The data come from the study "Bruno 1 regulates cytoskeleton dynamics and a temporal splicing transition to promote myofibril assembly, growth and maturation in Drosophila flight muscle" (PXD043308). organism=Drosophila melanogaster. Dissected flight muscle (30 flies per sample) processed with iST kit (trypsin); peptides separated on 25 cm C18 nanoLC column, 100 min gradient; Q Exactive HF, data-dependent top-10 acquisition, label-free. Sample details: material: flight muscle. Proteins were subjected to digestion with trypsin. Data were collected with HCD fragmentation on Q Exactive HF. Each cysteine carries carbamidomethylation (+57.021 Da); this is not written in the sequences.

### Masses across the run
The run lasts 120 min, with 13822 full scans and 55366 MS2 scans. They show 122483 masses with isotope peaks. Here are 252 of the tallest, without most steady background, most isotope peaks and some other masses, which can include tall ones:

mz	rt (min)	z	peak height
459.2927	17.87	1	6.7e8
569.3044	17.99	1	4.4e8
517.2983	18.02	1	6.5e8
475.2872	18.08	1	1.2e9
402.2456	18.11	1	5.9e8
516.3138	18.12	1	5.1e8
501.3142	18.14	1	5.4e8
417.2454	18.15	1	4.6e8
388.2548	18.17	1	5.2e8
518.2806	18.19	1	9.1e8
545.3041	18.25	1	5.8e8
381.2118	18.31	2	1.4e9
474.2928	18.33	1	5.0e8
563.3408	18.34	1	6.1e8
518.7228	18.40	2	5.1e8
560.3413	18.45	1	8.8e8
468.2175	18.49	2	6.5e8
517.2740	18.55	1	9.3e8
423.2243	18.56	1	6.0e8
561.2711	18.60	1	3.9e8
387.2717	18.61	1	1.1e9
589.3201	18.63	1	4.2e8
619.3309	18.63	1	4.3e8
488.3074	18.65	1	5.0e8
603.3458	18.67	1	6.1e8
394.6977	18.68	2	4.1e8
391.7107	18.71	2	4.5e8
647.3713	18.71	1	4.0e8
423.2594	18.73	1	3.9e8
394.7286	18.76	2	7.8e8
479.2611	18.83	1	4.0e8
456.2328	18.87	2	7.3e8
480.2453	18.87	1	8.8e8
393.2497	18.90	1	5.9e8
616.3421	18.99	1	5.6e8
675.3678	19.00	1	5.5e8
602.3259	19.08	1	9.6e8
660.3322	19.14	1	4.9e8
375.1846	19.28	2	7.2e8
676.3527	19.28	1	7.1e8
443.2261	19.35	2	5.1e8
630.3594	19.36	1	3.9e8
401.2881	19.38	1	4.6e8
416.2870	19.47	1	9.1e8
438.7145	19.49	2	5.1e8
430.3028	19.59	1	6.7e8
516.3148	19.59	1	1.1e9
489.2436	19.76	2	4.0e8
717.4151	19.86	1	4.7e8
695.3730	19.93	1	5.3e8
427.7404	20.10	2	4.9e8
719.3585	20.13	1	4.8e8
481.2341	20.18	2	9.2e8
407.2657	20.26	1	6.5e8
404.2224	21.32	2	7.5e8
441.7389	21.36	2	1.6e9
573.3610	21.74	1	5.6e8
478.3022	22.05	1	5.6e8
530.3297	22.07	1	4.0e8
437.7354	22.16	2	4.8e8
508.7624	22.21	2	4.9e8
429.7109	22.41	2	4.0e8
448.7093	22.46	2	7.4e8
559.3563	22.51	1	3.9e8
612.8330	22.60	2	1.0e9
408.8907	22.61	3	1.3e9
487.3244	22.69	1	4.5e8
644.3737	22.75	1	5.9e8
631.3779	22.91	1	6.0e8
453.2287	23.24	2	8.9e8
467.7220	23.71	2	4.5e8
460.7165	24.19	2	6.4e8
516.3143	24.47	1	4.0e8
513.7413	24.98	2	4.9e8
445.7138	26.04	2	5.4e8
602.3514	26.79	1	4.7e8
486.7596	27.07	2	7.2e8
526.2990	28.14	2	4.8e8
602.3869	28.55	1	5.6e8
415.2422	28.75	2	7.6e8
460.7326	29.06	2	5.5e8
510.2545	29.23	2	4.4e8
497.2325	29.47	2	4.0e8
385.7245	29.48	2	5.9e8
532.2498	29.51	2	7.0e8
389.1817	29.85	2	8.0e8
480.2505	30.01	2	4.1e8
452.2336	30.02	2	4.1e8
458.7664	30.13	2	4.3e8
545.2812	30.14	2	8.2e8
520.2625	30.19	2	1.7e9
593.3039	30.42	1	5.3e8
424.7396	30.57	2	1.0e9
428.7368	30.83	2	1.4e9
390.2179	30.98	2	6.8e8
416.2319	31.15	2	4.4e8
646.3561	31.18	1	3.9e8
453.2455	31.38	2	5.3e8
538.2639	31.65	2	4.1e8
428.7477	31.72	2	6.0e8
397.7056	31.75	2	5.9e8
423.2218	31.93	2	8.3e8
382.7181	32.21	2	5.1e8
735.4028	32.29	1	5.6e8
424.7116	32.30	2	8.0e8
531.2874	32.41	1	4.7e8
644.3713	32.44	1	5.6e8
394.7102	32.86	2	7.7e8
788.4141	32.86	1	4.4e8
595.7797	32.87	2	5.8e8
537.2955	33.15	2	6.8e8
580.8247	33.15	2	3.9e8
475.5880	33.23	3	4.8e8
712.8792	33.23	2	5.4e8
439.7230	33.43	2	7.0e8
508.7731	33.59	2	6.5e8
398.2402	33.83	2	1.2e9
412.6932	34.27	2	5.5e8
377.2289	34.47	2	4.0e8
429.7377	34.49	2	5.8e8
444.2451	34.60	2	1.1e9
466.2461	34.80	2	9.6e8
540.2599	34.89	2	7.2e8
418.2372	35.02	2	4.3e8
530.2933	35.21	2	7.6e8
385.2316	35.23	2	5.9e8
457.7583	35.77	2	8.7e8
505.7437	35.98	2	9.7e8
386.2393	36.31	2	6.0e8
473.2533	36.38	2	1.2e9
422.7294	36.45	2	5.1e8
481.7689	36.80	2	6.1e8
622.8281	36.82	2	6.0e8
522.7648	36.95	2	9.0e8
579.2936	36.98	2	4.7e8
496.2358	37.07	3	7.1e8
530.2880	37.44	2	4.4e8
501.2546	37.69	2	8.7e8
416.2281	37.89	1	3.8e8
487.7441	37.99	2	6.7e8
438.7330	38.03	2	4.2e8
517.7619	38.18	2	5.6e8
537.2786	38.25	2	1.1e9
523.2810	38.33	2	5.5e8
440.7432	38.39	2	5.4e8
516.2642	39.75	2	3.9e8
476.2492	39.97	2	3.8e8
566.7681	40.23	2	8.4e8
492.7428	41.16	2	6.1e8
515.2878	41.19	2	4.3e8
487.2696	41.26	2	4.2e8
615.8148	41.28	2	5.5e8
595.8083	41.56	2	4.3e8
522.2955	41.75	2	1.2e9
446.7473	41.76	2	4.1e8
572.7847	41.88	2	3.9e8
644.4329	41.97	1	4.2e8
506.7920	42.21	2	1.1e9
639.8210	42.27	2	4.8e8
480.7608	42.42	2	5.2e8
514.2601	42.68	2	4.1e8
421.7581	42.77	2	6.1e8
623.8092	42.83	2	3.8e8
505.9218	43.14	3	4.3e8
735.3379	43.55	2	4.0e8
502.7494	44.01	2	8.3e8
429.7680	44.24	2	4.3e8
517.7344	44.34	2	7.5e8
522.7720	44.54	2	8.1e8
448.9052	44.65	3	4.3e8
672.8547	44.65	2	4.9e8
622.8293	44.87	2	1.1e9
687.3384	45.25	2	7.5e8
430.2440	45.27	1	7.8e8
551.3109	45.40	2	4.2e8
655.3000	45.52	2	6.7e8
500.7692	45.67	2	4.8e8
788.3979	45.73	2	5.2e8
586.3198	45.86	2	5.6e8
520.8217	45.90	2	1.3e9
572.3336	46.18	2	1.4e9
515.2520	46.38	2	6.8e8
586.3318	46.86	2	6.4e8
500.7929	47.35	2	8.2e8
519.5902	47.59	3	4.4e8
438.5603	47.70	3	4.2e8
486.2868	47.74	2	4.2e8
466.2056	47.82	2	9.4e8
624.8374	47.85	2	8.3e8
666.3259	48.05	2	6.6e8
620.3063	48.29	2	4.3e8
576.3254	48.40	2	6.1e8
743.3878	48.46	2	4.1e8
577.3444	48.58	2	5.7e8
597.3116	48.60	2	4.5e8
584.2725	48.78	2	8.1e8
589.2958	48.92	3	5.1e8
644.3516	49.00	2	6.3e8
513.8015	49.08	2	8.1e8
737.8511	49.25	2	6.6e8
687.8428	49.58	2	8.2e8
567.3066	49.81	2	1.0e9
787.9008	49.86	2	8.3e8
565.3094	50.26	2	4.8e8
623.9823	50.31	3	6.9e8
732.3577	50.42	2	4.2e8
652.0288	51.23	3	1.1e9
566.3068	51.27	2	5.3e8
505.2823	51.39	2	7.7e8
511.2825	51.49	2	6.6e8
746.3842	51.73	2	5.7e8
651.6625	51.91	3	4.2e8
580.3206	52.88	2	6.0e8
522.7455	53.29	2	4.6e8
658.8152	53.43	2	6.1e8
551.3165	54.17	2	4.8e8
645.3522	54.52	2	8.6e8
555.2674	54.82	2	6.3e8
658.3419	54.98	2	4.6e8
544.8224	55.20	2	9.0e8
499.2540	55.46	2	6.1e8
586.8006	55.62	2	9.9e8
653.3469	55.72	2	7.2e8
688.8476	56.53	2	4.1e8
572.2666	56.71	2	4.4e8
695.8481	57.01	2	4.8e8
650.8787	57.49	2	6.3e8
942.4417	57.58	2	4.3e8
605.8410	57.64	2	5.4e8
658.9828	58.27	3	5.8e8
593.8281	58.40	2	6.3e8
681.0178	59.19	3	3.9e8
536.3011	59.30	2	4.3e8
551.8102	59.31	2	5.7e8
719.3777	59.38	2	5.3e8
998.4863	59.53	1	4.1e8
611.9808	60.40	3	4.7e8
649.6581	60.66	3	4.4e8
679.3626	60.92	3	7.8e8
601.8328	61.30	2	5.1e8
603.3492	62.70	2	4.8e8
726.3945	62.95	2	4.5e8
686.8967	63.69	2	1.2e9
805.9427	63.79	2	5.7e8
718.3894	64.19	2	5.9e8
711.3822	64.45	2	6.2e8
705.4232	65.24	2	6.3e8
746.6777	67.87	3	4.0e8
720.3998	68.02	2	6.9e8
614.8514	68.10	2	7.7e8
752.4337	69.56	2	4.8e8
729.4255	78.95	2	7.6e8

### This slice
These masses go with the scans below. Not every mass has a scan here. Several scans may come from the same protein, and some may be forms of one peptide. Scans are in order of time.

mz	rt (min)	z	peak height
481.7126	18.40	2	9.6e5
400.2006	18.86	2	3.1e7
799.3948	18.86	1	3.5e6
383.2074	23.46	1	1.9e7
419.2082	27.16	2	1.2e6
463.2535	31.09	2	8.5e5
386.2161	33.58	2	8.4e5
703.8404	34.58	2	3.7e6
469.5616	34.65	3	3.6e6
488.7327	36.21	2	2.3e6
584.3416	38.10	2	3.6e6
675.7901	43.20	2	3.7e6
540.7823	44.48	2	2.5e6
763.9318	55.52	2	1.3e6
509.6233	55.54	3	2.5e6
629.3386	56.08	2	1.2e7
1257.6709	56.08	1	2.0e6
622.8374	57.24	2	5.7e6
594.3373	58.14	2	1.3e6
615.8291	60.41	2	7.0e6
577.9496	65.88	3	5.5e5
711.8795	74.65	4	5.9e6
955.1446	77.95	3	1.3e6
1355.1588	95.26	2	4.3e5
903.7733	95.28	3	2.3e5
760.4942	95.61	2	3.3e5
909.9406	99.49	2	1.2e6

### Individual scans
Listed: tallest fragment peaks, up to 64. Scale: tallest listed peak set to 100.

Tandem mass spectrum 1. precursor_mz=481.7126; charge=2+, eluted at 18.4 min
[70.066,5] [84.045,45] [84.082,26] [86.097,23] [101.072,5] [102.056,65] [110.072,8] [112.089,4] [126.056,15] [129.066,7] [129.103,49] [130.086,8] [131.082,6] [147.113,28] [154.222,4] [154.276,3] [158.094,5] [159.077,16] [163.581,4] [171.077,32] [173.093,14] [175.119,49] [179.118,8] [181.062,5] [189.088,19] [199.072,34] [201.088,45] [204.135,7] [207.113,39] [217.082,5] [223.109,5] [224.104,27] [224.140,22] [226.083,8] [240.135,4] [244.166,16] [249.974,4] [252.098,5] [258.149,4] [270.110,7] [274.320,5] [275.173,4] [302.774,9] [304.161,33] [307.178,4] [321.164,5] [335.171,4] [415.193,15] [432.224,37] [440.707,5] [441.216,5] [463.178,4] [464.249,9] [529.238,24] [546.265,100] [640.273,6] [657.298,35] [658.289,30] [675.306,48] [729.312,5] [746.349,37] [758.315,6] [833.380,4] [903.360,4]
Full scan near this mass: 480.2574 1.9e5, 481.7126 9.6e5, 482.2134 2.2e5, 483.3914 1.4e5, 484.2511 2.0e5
Fragment assignments:
84.045	imm(E-H2O)
101.072	imm(Q)
102.056	a1
112.089	imm(R-NH3)
131.082	int SA-CO
158.094	y1-NH3
159.077	int SA
173.093	int AE-CO
175.119	y1
189.088	a2
199.072	b2-H2O
201.088	int AE
217.082	b2
270.110	b3-H2O
304.161	y2
415.193	y3-NH3
432.224	y3
529.238	y4-NH3
546.265	y4
657.298	y5-H2O
658.289	y5-NH3
675.306	y5
729.312	y6-NH3
746.349	y6
833.380	y7
Call: ESAENQER [99%]

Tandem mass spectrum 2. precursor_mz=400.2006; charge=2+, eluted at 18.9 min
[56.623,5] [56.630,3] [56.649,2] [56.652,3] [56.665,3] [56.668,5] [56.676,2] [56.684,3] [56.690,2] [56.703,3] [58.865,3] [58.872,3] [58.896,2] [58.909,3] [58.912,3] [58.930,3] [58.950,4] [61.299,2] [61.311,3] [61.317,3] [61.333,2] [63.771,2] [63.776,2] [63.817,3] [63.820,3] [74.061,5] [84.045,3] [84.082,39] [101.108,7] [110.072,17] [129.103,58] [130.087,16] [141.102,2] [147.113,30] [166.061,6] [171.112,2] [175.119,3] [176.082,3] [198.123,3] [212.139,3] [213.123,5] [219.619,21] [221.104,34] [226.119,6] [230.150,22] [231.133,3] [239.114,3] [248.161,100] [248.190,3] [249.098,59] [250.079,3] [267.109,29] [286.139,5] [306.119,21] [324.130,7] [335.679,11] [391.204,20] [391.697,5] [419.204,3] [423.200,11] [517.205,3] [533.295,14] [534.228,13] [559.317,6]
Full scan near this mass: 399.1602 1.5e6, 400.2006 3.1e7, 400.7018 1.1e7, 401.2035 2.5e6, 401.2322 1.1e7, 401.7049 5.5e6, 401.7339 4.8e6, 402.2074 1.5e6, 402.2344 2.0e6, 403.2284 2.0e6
Fragment assignments:
74.061	imm(T)
84.045	imm(E-H2O)
84.082	imm(K-NH3)
101.108	imm(K)
110.072	imm(H)
129.103	y1-H2O
130.087	y1-NH3
147.113	y1
171.112	int GL
230.150	y2-H2O
231.133	y2-NH3
239.114	a2
248.161	y2
249.098	b2-H2O
267.109	b2
286.139	int GLD
306.119	b3-H2O
324.130	b3
335.679	y6²⁺
419.204	b4-H2O
423.200	int HGLD
533.295	y5
534.228	b5-H2O
Call: EHGLDTK [99%]

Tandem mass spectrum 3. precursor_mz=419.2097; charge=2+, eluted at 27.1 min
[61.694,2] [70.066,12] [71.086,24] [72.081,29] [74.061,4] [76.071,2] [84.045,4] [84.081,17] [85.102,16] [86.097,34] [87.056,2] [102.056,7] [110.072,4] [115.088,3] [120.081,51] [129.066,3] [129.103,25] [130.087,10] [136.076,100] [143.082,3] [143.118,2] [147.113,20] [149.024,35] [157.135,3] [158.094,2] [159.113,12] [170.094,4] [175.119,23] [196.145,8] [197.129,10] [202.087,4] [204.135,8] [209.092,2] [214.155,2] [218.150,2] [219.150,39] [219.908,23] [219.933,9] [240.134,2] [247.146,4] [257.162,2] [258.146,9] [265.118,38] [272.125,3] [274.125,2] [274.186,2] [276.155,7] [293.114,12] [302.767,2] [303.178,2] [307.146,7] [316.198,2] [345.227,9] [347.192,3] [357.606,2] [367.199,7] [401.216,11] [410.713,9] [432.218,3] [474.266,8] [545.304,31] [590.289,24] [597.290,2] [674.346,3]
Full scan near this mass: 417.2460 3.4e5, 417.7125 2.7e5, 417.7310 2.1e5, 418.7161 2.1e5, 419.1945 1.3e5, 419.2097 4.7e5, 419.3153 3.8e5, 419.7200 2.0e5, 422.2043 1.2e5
Fragment assignments:
72.081	imm(V)
84.045	imm(E-H2O)
102.056	imm(E)
136.076	imm(Y)
158.094	y1-NH3
175.119	y1
257.162	y2-NH3
265.118	a2
272.125	int AEA
274.186	y2
293.114	b2
345.227	y3
474.266	y4
545.304	y5
674.346	y6
Call: YEAEAVR [99%]

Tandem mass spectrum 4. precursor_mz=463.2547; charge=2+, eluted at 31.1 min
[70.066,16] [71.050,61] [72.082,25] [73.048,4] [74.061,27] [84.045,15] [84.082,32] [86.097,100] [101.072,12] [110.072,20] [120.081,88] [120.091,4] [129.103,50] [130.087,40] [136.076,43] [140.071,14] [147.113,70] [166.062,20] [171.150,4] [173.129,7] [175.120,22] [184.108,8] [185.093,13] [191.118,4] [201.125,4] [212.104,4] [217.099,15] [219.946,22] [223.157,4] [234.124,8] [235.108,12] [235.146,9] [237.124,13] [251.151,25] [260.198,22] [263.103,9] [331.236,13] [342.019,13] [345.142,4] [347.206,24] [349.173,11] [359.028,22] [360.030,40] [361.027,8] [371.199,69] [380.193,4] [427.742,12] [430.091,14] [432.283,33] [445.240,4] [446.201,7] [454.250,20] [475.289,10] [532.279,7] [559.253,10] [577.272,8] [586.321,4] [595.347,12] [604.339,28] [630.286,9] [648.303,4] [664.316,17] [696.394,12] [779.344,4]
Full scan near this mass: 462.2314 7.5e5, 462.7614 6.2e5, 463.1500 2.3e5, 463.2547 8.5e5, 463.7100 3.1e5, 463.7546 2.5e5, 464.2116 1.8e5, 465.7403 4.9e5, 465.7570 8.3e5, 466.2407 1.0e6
Fragment assignments:
74.061	imm(T)
84.045	imm(Q-NH3)
84.082	imm(K-NH3)
86.097	imm(L/I)
101.072	a1
129.103	y1-H2O
130.087	y1-NH3
136.076	imm(Y)
147.113	y1
212.104	b2-H2O
260.198	y2
331.236	y3
432.283	y4
454.250	precursor-H2O²⁺
595.347	y5
648.303	b6-H2O
696.394	y6
Call: QTTYTALK [99%]

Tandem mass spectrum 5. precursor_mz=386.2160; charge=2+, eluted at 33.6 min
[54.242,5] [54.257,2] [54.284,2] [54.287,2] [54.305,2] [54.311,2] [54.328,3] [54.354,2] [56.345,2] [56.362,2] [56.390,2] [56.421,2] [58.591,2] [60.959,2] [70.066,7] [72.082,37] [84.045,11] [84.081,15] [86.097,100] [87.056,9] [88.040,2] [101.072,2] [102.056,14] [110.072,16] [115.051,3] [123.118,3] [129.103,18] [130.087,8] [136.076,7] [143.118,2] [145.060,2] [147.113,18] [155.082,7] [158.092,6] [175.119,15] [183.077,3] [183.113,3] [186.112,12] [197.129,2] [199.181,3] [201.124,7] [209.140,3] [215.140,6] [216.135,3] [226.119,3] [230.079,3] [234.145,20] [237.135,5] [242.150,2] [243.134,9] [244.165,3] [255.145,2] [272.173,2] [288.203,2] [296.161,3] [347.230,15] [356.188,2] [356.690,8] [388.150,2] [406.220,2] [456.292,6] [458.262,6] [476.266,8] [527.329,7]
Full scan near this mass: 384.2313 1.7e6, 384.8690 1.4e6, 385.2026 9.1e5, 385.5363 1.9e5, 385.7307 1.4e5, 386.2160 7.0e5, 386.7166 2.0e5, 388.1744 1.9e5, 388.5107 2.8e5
Fragment assignments: nothing assigned
Call: not identified

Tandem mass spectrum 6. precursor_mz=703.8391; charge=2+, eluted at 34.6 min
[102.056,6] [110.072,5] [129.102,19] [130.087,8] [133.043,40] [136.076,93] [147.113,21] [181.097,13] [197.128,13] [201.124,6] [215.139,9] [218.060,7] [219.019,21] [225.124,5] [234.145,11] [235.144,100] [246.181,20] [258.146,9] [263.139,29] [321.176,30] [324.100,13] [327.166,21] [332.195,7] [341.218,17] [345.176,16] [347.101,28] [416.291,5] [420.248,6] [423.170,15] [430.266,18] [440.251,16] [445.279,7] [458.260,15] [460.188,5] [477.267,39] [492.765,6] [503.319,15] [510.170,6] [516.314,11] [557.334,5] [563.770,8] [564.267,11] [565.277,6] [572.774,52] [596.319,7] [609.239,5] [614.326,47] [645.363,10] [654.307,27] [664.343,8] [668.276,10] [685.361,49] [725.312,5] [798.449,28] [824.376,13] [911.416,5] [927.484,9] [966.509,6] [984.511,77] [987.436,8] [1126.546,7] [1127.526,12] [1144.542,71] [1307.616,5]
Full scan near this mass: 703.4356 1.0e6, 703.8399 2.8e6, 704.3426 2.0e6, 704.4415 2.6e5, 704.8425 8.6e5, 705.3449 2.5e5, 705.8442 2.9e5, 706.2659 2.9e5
Fragment assignments:
102.056	imm(E)
110.072	imm(H)
129.102	y1-H2O
130.087	y1-NH3
133.043	imm(C(cam))
136.076	imm(Y)
147.113	y1
218.060	int CG
234.145	y2
235.144	a2
263.139	b2
321.176	y3
324.100	int YC
347.101	int CGE
420.248	y4
423.170	b3
460.188	int CGEI
477.267	y5
563.770	y11-H2O²⁺
564.267	y11-NH3²⁺
572.774	y11²⁺
596.319	y6-H2O
609.239	b5
614.326	y6
654.307	y12²⁺
685.361	y7
798.449	y8
927.484	y9
966.509	y10-H2O
984.511	y10
987.436	b9
1144.542	y11
1307.616	y12
Call: VYCGEIAHGVSSK [99%]

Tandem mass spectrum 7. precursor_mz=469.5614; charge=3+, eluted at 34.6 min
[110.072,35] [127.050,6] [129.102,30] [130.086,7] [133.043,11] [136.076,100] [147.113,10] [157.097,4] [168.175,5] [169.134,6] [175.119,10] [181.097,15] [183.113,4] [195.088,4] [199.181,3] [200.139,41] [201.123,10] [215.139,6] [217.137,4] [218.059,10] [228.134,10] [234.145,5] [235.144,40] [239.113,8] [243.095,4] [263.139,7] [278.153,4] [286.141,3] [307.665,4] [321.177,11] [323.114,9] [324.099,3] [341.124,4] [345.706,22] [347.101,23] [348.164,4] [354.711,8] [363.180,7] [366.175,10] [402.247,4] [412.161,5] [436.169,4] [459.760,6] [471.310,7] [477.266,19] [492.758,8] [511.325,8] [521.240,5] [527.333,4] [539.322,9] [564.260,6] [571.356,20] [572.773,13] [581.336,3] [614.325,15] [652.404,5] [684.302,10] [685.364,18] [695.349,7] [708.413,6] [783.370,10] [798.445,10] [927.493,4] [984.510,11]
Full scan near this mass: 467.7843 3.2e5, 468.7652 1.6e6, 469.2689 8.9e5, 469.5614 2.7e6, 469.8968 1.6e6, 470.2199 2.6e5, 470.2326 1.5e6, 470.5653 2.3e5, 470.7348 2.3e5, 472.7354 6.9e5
Same neutral mass as scan 6, at another charge and at about the same time. Recurring here: that scan's y3, y5, y6, y7, y8, y9, y10 and y11²⁺.
Fragment assignments:
110.072	imm(H)
129.102	y1-H2O
130.086	y1-NH3
133.043	imm(C(cam))
136.076	imm(Y)
147.113	y1
157.097	int GV
195.088	int HG
218.059	int CG
234.145	y2
235.144	a2
263.139	b2
307.665	y6²⁺
321.177	y3
324.099	int YC
347.101	int CGE
477.266	y5
492.758	y10²⁺
564.260	y11-NH3²⁺
572.773	y11²⁺
614.325	y6
685.364	y7
798.445	y8
927.493	y9
984.510	y10
Call: VYCGEIAHGVSSK [99%]

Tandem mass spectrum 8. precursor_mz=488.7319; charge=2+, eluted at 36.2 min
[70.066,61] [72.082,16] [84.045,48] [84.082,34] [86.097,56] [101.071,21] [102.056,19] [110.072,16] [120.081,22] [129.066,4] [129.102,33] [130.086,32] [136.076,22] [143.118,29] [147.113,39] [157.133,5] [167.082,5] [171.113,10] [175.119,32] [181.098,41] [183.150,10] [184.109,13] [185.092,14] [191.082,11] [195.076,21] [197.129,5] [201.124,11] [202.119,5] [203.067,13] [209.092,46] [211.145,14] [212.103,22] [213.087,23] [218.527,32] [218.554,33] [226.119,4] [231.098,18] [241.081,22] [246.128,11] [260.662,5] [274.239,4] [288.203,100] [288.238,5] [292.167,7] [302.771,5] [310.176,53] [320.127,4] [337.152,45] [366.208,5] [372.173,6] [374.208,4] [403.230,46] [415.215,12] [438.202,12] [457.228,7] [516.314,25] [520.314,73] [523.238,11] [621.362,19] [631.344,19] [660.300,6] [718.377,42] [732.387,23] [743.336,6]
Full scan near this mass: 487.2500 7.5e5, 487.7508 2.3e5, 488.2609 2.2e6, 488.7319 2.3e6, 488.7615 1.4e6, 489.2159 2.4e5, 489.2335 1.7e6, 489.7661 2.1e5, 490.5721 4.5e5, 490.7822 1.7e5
Fragment assignments:
84.045	imm(E-H2O)
86.097	imm(L/I)
102.056	a1
175.119	y1
231.098	a2
241.081	b2-H2O
288.203	y2
403.230	y3
457.228	int DIDL
516.314	y4
631.344	y5
718.377	y6
Call: EESDIDLR [99%]

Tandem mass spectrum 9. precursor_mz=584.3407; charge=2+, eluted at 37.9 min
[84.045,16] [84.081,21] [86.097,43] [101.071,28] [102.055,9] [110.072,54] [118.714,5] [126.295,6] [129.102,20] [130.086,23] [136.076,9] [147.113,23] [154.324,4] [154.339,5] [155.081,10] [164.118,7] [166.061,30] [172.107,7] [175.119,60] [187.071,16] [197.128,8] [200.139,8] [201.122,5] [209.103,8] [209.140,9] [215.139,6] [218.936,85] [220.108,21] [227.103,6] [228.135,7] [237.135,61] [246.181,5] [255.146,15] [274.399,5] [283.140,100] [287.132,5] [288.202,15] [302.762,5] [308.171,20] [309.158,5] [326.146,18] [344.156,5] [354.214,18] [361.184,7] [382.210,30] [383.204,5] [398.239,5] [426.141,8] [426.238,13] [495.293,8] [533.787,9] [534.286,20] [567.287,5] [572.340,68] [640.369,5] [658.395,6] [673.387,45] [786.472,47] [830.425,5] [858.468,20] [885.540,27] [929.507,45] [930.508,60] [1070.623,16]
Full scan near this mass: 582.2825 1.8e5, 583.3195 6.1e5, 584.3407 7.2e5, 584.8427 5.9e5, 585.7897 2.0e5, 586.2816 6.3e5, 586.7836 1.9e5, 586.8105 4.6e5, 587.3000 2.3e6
Fragment assignments:
84.045	imm(Q-NH3)
84.081	imm(K-NH3)
86.097	imm(L/I)
101.071	imm(Q)
129.102	y1-H2O
130.086	y1-NH3
147.113	y1
155.081	b2
246.181	y2
255.146	a3
283.140	b3
354.214	a4
382.210	b4
398.239	int GQVL
426.238	int PTQV
495.293	b5
572.340	y5
673.387	y6
786.472	y7
885.540	y8
1070.623	y10
Call: PGQVLTPTQVK [99%]

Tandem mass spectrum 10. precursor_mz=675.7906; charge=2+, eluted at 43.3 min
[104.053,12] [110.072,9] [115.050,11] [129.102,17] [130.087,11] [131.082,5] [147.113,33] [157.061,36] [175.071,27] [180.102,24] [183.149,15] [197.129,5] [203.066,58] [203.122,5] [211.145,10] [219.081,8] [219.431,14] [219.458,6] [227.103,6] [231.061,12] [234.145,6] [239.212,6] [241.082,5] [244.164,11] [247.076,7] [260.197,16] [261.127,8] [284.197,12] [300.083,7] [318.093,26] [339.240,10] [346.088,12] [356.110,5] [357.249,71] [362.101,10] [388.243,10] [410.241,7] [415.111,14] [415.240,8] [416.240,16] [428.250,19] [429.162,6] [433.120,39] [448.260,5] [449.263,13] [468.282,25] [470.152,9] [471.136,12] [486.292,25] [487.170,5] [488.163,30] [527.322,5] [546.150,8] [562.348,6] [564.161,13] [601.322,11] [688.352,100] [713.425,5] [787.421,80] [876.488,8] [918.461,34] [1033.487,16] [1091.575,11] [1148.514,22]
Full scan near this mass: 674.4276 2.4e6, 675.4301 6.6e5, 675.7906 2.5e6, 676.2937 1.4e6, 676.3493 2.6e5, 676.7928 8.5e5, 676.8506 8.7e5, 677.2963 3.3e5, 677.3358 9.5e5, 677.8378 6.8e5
Fragment assignments:
104.053	imm(M)
129.102	y1-H2O
130.087	y1-NH3
147.113	y1
175.071	a2
183.149	int PI-CO
203.066	b2
211.145	int PI
219.081	int DM-CO
227.103	int EP
231.061	int DD
247.076	int DM
260.197	y2
300.083	b3-H2O
318.093	b3
339.240	y3-H2O
346.088	int DDD
357.249	y3
362.101	int DDM
415.111	b4-H2O
429.162	int SDEP
433.120	b4
468.282	y4-H2O
486.292	y4
546.150	b5-H2O
564.161	b5
601.322	y5
688.352	y6
787.421	y7
918.461	y8
1033.487	y9
1148.514	y10
Call: SDDDMVSDEPIK [99%]
Probably mixed in: IM[Oxidation]NTYSVVPSPK/2 at m/z 676.35, with y2 244.164, b2 261.127, y4 428.250, y5 527.322, y8 876.488, y10 1091.575

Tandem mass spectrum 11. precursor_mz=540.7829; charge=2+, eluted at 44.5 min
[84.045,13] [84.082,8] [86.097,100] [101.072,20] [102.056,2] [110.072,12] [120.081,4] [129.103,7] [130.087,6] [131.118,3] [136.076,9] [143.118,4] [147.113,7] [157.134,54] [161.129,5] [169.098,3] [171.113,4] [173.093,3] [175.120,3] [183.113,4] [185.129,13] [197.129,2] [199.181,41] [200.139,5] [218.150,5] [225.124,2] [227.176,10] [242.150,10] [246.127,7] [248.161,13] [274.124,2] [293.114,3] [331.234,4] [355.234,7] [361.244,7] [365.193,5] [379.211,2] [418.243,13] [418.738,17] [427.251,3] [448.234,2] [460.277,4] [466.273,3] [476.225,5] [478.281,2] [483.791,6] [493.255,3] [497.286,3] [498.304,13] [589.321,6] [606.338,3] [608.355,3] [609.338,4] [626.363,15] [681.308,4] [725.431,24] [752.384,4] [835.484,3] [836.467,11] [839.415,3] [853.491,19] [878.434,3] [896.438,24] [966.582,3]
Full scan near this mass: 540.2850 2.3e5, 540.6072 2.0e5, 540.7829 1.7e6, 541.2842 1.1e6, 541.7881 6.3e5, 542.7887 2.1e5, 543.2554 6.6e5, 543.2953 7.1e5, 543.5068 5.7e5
Fragment assignments:
84.045	imm(E-H2O)
84.082	imm(K-NH3)
86.097	imm(L/I)
102.056	imm(E)
129.103	y1-H2O
130.087	y1-NH3
136.076	imm(Y)
143.118	int LG-CO
147.113	y1
157.134	a2
171.113	int LG
185.129	b2
200.139	y2-H2O
218.150	y2
242.150	b3
293.114	int YE
331.234	y3
460.277	y4
589.321	y5
752.384	y6
839.415	y7
878.434	y8-H2O
896.438	y8
Call: ALGSYEELAK [99%]

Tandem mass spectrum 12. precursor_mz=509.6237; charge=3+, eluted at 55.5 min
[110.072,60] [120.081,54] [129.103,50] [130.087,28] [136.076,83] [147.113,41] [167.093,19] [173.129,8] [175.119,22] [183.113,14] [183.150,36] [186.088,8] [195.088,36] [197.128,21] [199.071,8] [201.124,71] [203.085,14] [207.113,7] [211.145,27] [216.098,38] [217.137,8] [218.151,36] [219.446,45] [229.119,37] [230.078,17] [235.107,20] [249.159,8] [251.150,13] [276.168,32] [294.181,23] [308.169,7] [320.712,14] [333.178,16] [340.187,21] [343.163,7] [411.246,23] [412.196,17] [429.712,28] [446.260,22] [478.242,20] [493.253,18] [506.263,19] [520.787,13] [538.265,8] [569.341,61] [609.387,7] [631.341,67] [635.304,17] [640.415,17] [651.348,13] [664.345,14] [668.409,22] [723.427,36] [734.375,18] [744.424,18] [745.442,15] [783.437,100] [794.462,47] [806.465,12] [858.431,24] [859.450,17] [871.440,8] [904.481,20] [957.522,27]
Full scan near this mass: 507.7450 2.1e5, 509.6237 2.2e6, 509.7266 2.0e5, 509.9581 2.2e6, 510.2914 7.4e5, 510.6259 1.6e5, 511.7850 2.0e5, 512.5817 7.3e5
Fragment assignments:
129.103	y1-H2O
130.087	y1-NH3
147.113	y1
167.093	y3²⁺
201.124	y2-NH3
218.151	y2
276.168	b5-H2O²⁺
333.178	y3
446.260	y4
569.341	b5
631.341	y6
640.415	a6
668.409	b6
744.424	y7
783.437	b7
859.450	y8
Call: LRELGVDLGQLDAK [99%]
Probably mixed in: NDLDLYANVVHVR/3 at m/z 509.94, with y1 175.119, b2 230.078, b3 343.163, y3 411.246, y5 609.387, y6 723.427, y7 794.462, y8 957.522

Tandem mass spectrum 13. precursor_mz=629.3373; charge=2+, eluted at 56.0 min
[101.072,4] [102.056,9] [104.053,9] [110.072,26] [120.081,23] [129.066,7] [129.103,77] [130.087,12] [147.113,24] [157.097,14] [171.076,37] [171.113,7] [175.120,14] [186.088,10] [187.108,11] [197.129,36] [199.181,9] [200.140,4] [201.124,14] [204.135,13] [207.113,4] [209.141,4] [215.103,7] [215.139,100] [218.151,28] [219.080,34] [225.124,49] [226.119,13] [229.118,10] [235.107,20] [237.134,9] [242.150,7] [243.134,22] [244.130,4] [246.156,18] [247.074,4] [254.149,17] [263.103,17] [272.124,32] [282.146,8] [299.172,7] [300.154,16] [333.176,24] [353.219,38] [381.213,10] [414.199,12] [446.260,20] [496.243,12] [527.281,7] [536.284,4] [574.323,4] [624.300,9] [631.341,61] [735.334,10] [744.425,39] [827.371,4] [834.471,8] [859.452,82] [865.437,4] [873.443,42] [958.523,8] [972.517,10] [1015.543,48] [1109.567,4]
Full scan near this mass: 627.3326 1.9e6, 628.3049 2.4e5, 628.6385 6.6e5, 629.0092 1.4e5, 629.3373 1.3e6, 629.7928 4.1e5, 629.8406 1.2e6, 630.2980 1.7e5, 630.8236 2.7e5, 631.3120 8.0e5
Relative to scan 12, this peptide measures about 269.19 Da lighter. Shared peaks include that scan's y1, y2, y3, y4, y6, y7 and y8. Moved by the same mass: scan 12's b5 to 300.154 (b3 here).
Fragment assignments:
101.072	imm(Q)
102.056	a1
129.103	y1-H2O
130.087	y1-NH3
147.113	y1
157.097	int GV
171.113	int LG
186.088	int GQ
187.108	int VD-CO
200.140	y2-H2O
201.124	y2-NH3
215.103	int VD
215.139	a2
218.151	y2
225.124	b2-H2O
229.118	int DL
242.150	int QL
243.134	b2
272.124	int GVD
282.146	b3-H2O
299.172	int LGQ
300.154	b3
333.176	y3
381.213	b4-H2O
414.199	int DLGQ
446.260	y4
496.243	b5-H2O
574.323	y5
631.341	y6
744.425	y7
859.452	y8
958.523	y9
1015.543	y10
Call: ELGVDLGQLDAK [99%]

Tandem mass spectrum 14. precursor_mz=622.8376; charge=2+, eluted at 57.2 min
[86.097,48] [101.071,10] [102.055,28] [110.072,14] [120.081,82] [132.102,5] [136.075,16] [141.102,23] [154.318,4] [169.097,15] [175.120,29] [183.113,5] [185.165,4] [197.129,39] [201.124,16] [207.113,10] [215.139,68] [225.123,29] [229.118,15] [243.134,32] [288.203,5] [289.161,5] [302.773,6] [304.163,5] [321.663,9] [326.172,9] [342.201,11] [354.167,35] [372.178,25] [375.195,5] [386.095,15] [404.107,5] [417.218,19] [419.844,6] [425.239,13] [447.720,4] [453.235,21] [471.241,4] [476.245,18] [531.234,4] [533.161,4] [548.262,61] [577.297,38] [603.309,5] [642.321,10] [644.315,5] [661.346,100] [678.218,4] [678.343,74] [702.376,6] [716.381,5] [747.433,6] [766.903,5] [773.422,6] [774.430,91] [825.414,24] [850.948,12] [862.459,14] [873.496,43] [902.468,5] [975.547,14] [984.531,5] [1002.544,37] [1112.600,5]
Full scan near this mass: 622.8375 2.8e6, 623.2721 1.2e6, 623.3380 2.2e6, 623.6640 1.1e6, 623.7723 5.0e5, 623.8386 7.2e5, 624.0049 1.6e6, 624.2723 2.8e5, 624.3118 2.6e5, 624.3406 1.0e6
Fragment assignments:
86.097	imm(L/I)
101.071	imm(Q)
102.055	a1
175.120	y1
201.124	int EV-CO
215.139	a2
225.123	b2-H2O
229.118	int EV
243.134	b2
289.161	y2
342.201	int LEV
354.167	b3-H2O
372.178	b3
417.218	y3
453.235	b4-H2O
471.241	b4
531.234	y4-NH3
548.262	y4
644.315	y5-NH3
661.346	y5
774.430	y6
873.496	y7
984.531	y8-H2O
1002.544	y8
Call: ELEVLLMQNR [99%]

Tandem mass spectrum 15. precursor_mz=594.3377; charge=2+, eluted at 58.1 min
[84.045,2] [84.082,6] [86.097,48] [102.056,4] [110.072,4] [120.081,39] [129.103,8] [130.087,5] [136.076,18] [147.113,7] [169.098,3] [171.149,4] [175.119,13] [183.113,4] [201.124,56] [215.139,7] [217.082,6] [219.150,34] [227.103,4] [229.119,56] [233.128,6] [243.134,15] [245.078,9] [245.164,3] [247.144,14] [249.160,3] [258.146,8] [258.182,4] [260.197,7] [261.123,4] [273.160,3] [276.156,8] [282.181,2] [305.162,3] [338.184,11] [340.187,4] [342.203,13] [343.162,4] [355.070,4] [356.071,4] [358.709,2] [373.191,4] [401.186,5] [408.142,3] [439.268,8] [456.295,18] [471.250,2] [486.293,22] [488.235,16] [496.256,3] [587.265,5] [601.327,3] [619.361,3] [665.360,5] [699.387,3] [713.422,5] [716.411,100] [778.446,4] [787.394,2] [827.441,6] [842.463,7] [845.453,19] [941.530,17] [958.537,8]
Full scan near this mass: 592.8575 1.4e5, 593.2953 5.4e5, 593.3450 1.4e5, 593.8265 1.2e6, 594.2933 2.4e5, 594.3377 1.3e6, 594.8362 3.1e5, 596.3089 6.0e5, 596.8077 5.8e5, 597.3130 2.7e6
Fragment assignments:
84.045	imm(E-H2O)
84.082	imm(K-NH3)
86.097	imm(L/I)
102.056	imm(E)
120.081	imm(F)
129.103	y1-H2O
130.087	y1-NH3
147.113	y1
219.150	a2
247.144	b2
260.197	y2
340.187	int LPE
343.162	int VEN
486.293	y4
713.422	y6
842.463	y7
941.530	y8
Call: FVVENLPELK [99%]
Probably mixed in: DLLEPYPALR/2 at m/z 593.83, with y1 175.119, b2 229.119, b3 342.203, y4 456.295, y5 619.361, y6 716.411, y7 845.453, y8 958.537

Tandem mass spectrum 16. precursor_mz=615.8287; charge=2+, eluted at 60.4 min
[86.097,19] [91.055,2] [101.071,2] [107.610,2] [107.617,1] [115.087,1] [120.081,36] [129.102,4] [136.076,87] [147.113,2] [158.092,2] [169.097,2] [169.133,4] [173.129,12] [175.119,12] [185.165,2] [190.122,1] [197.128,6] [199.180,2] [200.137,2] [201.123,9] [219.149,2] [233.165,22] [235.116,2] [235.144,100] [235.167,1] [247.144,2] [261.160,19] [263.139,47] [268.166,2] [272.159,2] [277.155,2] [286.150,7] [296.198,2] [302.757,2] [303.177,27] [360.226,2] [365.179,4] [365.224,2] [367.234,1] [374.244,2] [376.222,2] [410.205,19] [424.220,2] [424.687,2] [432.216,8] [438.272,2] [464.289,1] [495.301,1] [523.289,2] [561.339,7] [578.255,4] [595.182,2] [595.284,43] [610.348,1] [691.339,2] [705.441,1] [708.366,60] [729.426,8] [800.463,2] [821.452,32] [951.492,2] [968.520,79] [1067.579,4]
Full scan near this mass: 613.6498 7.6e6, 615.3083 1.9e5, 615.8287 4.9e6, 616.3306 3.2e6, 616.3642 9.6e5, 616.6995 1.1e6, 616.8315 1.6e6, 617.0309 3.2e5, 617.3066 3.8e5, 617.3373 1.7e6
Fragment assignments:
86.097	imm(L/I)
101.071	imm(Q)
120.081	imm(F)
136.076	imm(Y)
158.092	y1-NH3
175.119	y1
219.149	int VF-CO
233.165	int FL-CO
235.144	a2
247.144	int VF
261.160	int FL
263.139	b2
277.155	int IY
286.150	y2-NH3
303.177	y2
360.226	int VFL
374.244	int FLI
410.205	b3
432.216	y3
523.289	b4
578.255	y4-NH3
595.284	y4
691.339	y5-NH3
708.366	y5
821.452	y6
951.492	y7-NH3
968.520	y7
1067.579	y8
Call: YVFLIYEQR [99%]

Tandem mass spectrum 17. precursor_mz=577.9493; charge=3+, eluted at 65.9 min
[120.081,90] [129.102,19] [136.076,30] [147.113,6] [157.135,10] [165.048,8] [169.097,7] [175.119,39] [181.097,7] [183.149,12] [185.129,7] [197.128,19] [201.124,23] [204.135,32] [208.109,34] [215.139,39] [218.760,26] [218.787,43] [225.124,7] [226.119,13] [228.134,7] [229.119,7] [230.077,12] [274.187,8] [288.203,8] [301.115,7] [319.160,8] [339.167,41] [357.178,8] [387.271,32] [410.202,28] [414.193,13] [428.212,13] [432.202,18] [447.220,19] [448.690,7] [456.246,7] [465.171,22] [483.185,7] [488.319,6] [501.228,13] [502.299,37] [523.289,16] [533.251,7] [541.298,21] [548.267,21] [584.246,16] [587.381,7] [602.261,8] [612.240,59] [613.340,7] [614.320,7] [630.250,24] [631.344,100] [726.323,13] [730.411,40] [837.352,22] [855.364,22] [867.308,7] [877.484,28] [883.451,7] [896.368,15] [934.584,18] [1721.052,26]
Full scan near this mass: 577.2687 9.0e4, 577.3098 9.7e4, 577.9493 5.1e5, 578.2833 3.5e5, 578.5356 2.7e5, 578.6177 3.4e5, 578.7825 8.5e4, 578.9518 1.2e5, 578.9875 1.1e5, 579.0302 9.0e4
Fragment assignments:
120.081	imm(F)
175.119	y1
201.124	int VE-CO
226.119	int PQ
229.119	int VE
274.187	y2
387.271	y3
465.171	b4-H2O
483.185	b4
502.299	y4
602.261	a5
612.240	b5-H2O
613.340	y5-H2O
614.320	y5-NH3
630.250	b5
631.344	y5
730.411	y6
837.352	b7-H2O
855.364	b7
877.484	y7
Call: ESEHFPQFVEDLVR [99%]

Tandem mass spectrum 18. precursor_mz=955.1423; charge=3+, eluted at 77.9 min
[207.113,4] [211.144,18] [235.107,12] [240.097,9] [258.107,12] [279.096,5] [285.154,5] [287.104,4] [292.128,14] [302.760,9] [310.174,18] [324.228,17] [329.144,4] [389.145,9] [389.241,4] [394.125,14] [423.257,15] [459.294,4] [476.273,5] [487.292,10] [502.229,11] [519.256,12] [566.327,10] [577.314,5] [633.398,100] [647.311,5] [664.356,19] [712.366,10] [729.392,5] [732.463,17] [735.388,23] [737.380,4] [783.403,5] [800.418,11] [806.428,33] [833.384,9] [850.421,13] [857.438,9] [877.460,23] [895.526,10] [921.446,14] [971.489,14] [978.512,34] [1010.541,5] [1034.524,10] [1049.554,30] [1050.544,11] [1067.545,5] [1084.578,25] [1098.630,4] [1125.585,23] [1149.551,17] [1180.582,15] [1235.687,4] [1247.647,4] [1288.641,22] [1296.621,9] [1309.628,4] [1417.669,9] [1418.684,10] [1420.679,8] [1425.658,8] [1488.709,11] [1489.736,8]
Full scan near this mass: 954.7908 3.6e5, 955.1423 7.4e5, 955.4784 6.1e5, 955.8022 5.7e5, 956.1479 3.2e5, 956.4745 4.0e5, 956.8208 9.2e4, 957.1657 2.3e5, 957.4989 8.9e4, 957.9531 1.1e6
Fragment assignments:
207.113	a2
211.144	int PI
235.107	b2
279.096	int YD
285.154	int LGN
292.128	int YQ
310.174	y2
324.228	int PIL
329.144	int QAE
394.125	int YDD
423.257	y3
487.292	int PILY
502.229	b5-NH3
519.256	b5
566.327	int PIAGNL
633.398	y5
712.366	b7-NH3
729.392	b7
732.463	y6
783.403	b8-NH3
800.418	b8
857.438	b9
895.526	y7
971.489	b10
1010.541	y8
1067.545	b11-NH3
1084.578	b11
1125.585	y9
1247.647	b12
1288.641	y10
1417.669	y11
1418.684	y11 iso1
1488.709	y12
Call: YALGNPIAGNLYQAEYDDYVPILYK [99%]

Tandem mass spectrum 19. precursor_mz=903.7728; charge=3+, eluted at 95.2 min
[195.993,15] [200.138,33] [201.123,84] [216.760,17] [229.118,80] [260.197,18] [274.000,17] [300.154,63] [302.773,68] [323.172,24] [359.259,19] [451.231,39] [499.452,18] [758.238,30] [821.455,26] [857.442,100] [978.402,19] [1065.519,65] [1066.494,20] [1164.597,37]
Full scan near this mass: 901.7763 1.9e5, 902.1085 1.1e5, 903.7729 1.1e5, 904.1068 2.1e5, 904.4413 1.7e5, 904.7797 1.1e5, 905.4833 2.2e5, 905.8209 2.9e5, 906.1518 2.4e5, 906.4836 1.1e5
Fragment assignments:
201.123	a2
229.118	b2
260.197	y2
300.154	b3
323.172	int PPQ
359.259	y3
451.231	int PPQQ
821.455	y6
857.442	y14²⁺
978.402	b9-H2O
1065.519	y8
1164.597	y9
Call: DLAFEDGTFPPQQVVDEWFEVLK [90%]

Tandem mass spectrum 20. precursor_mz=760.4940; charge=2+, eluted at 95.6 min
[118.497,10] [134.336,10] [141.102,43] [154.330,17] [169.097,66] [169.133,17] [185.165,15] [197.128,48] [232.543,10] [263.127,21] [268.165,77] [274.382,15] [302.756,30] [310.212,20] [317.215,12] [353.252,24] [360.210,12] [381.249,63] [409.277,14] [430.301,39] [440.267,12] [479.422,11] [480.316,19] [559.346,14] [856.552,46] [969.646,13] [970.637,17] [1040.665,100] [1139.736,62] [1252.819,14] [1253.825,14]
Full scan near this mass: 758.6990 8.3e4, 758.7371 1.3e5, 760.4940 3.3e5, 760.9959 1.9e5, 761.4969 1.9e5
Fragment assignments:
141.102	a2
169.097	b2
169.133	int PV-CO
197.128	int PV
268.165	b3
310.212	int PVL
317.215	y3
353.252	a4
381.249	b4
409.277	int PVLV
430.301	y4
480.316	b5
559.346	y5
856.552	y8
1040.665	y10
1139.736	y11
1252.819	y12
1253.825	y12 iso1
Call: APVLVALALIELGLK [99%]

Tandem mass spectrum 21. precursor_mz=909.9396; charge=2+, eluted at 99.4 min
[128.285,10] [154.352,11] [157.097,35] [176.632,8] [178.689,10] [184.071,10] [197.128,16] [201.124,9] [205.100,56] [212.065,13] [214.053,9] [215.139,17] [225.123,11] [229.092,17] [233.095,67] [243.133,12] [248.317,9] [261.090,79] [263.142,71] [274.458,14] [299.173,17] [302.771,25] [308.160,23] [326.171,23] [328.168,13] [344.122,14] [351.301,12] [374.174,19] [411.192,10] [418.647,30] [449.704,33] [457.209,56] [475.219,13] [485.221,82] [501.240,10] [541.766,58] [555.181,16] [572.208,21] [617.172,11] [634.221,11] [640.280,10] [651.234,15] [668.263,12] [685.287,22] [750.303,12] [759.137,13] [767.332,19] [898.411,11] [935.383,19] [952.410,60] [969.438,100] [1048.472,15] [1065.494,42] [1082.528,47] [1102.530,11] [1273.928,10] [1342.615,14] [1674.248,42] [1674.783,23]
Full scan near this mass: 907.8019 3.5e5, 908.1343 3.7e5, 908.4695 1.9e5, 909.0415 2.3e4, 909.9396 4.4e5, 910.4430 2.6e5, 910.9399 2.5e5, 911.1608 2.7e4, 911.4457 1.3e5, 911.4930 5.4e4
Fragment assignments:
212.065	b2-NH3
229.092	b2
263.142	y2
299.173	int NAI
344.122	int NND
374.174	int IME
555.181	b5-NH3
572.208	b5
668.263	b6-NH3
685.287	b6
767.332	b7-NH3
898.411	b8
952.410	b9-NH3
969.438	b9
1065.494	b10-NH3
1082.528	b10
1342.615	b12
Call: NNNNDIVNAIMELTML [99%]

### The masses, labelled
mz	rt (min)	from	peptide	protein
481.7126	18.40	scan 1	ESAENQER	Rab10
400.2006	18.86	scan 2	EHGLDTK	RH67738p (Q8IGB5)
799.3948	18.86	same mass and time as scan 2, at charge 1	EHGLDTK	RH67738p (Q8IGB5)
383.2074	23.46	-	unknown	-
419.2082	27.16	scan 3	YEAEAVR	Trans-1,2-dihydrobenzene-1,2-diol dehydrogenase (Q9VQB4)
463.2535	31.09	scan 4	QTTYTALK	Neurochondrin
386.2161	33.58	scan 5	unknown	-
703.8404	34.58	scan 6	VYCGEIAHGVSSK	RpL32
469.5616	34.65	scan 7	VYCGEIAHGVSSK	RpL32
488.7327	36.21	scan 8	EESDIDLR	RH67738p (Q8IGB5)
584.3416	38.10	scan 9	PGQVLTPTQVK	GH25425p (Q9VK60)
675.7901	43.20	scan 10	SDDDMVSDEPIK	RH67738p (Q8IGB5)
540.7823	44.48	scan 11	ALGSYEELAK	Trans-1,2-dihydrobenzene-1,2-diol dehydrogenase (Q9VQB4)
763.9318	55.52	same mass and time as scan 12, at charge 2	LRELGVDLGQLDAK	RH67738p (Q8IGB5)
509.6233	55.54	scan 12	LRELGVDLGQLDAK	RH67738p (Q8IGB5)
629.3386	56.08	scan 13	ELGVDLGQLDAK	RH67738p (Q8IGB5)
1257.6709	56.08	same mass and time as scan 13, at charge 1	ELGVDLGQLDAK	RH67738p (Q8IGB5)
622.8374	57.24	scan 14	ELEVLLMQNR	RpL32
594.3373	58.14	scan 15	FVVENLPELK	Neurochondrin
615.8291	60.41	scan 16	YVFLIYEQR	GH25425p (Q9VK60)
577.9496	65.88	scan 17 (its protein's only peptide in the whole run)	ESEHFPQFVEDLVR	eIF3j (rests on one peptide)
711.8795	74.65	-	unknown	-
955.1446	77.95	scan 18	YALGNPIAGNLYQAEYDDYVPILYK	GH25425p (Q9VK60)
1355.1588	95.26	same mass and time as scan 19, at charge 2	DLAFEDGTFPPQQVVDEWFEVLK	PRL-1
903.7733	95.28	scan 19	DLAFEDGTFPPQQVVDEWFEVLK	PRL-1
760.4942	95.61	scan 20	APVLVALALIELGLK	PRL-1
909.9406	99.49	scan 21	NNNNDIVNAIMELTML	Nacalpha

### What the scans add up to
- Scans 2, 8, 10, 12 and 13: 5 peptides of RH67738p (CG30373, Q8IGB5). These scans cover residues 60-71, 117-124, 150-156 and 162-175 of its 179 residues.
- Scans 3 and 11: 2 peptides of Trans-1,2-dihydrobenzene-1,2-diol dehydrogenase (Dmel\CG3609, Q9VQB4). These scans cover residues 56-65 and 288-294 of its 335 residues.
- Scans 4 and 15: 2 peptides of Neurochondrin homolog (Neurochondrin, Q9VI25). These scans cover residues 343-350 and 545-554 of its 723 residues.
- Scans 6, 7 and 14: 2 peptides of Large ribosomal subunit protein eL32 (RpL32, P04359). These scans cover residues 83-105 of its 134 residues.
- Scans 9, 16 and 18: 3 peptides of GH25425p (Dmel\CG6180, Q9VK60). These scans cover residues 110-120, 191-199 and 229-253 of its 257 residues.
- Scans 19 and 20: 2 peptides of PRL-1 phosphatase (PRL-1, O61722). These scans cover residues 72-94 and 116-130 of its 176 residues.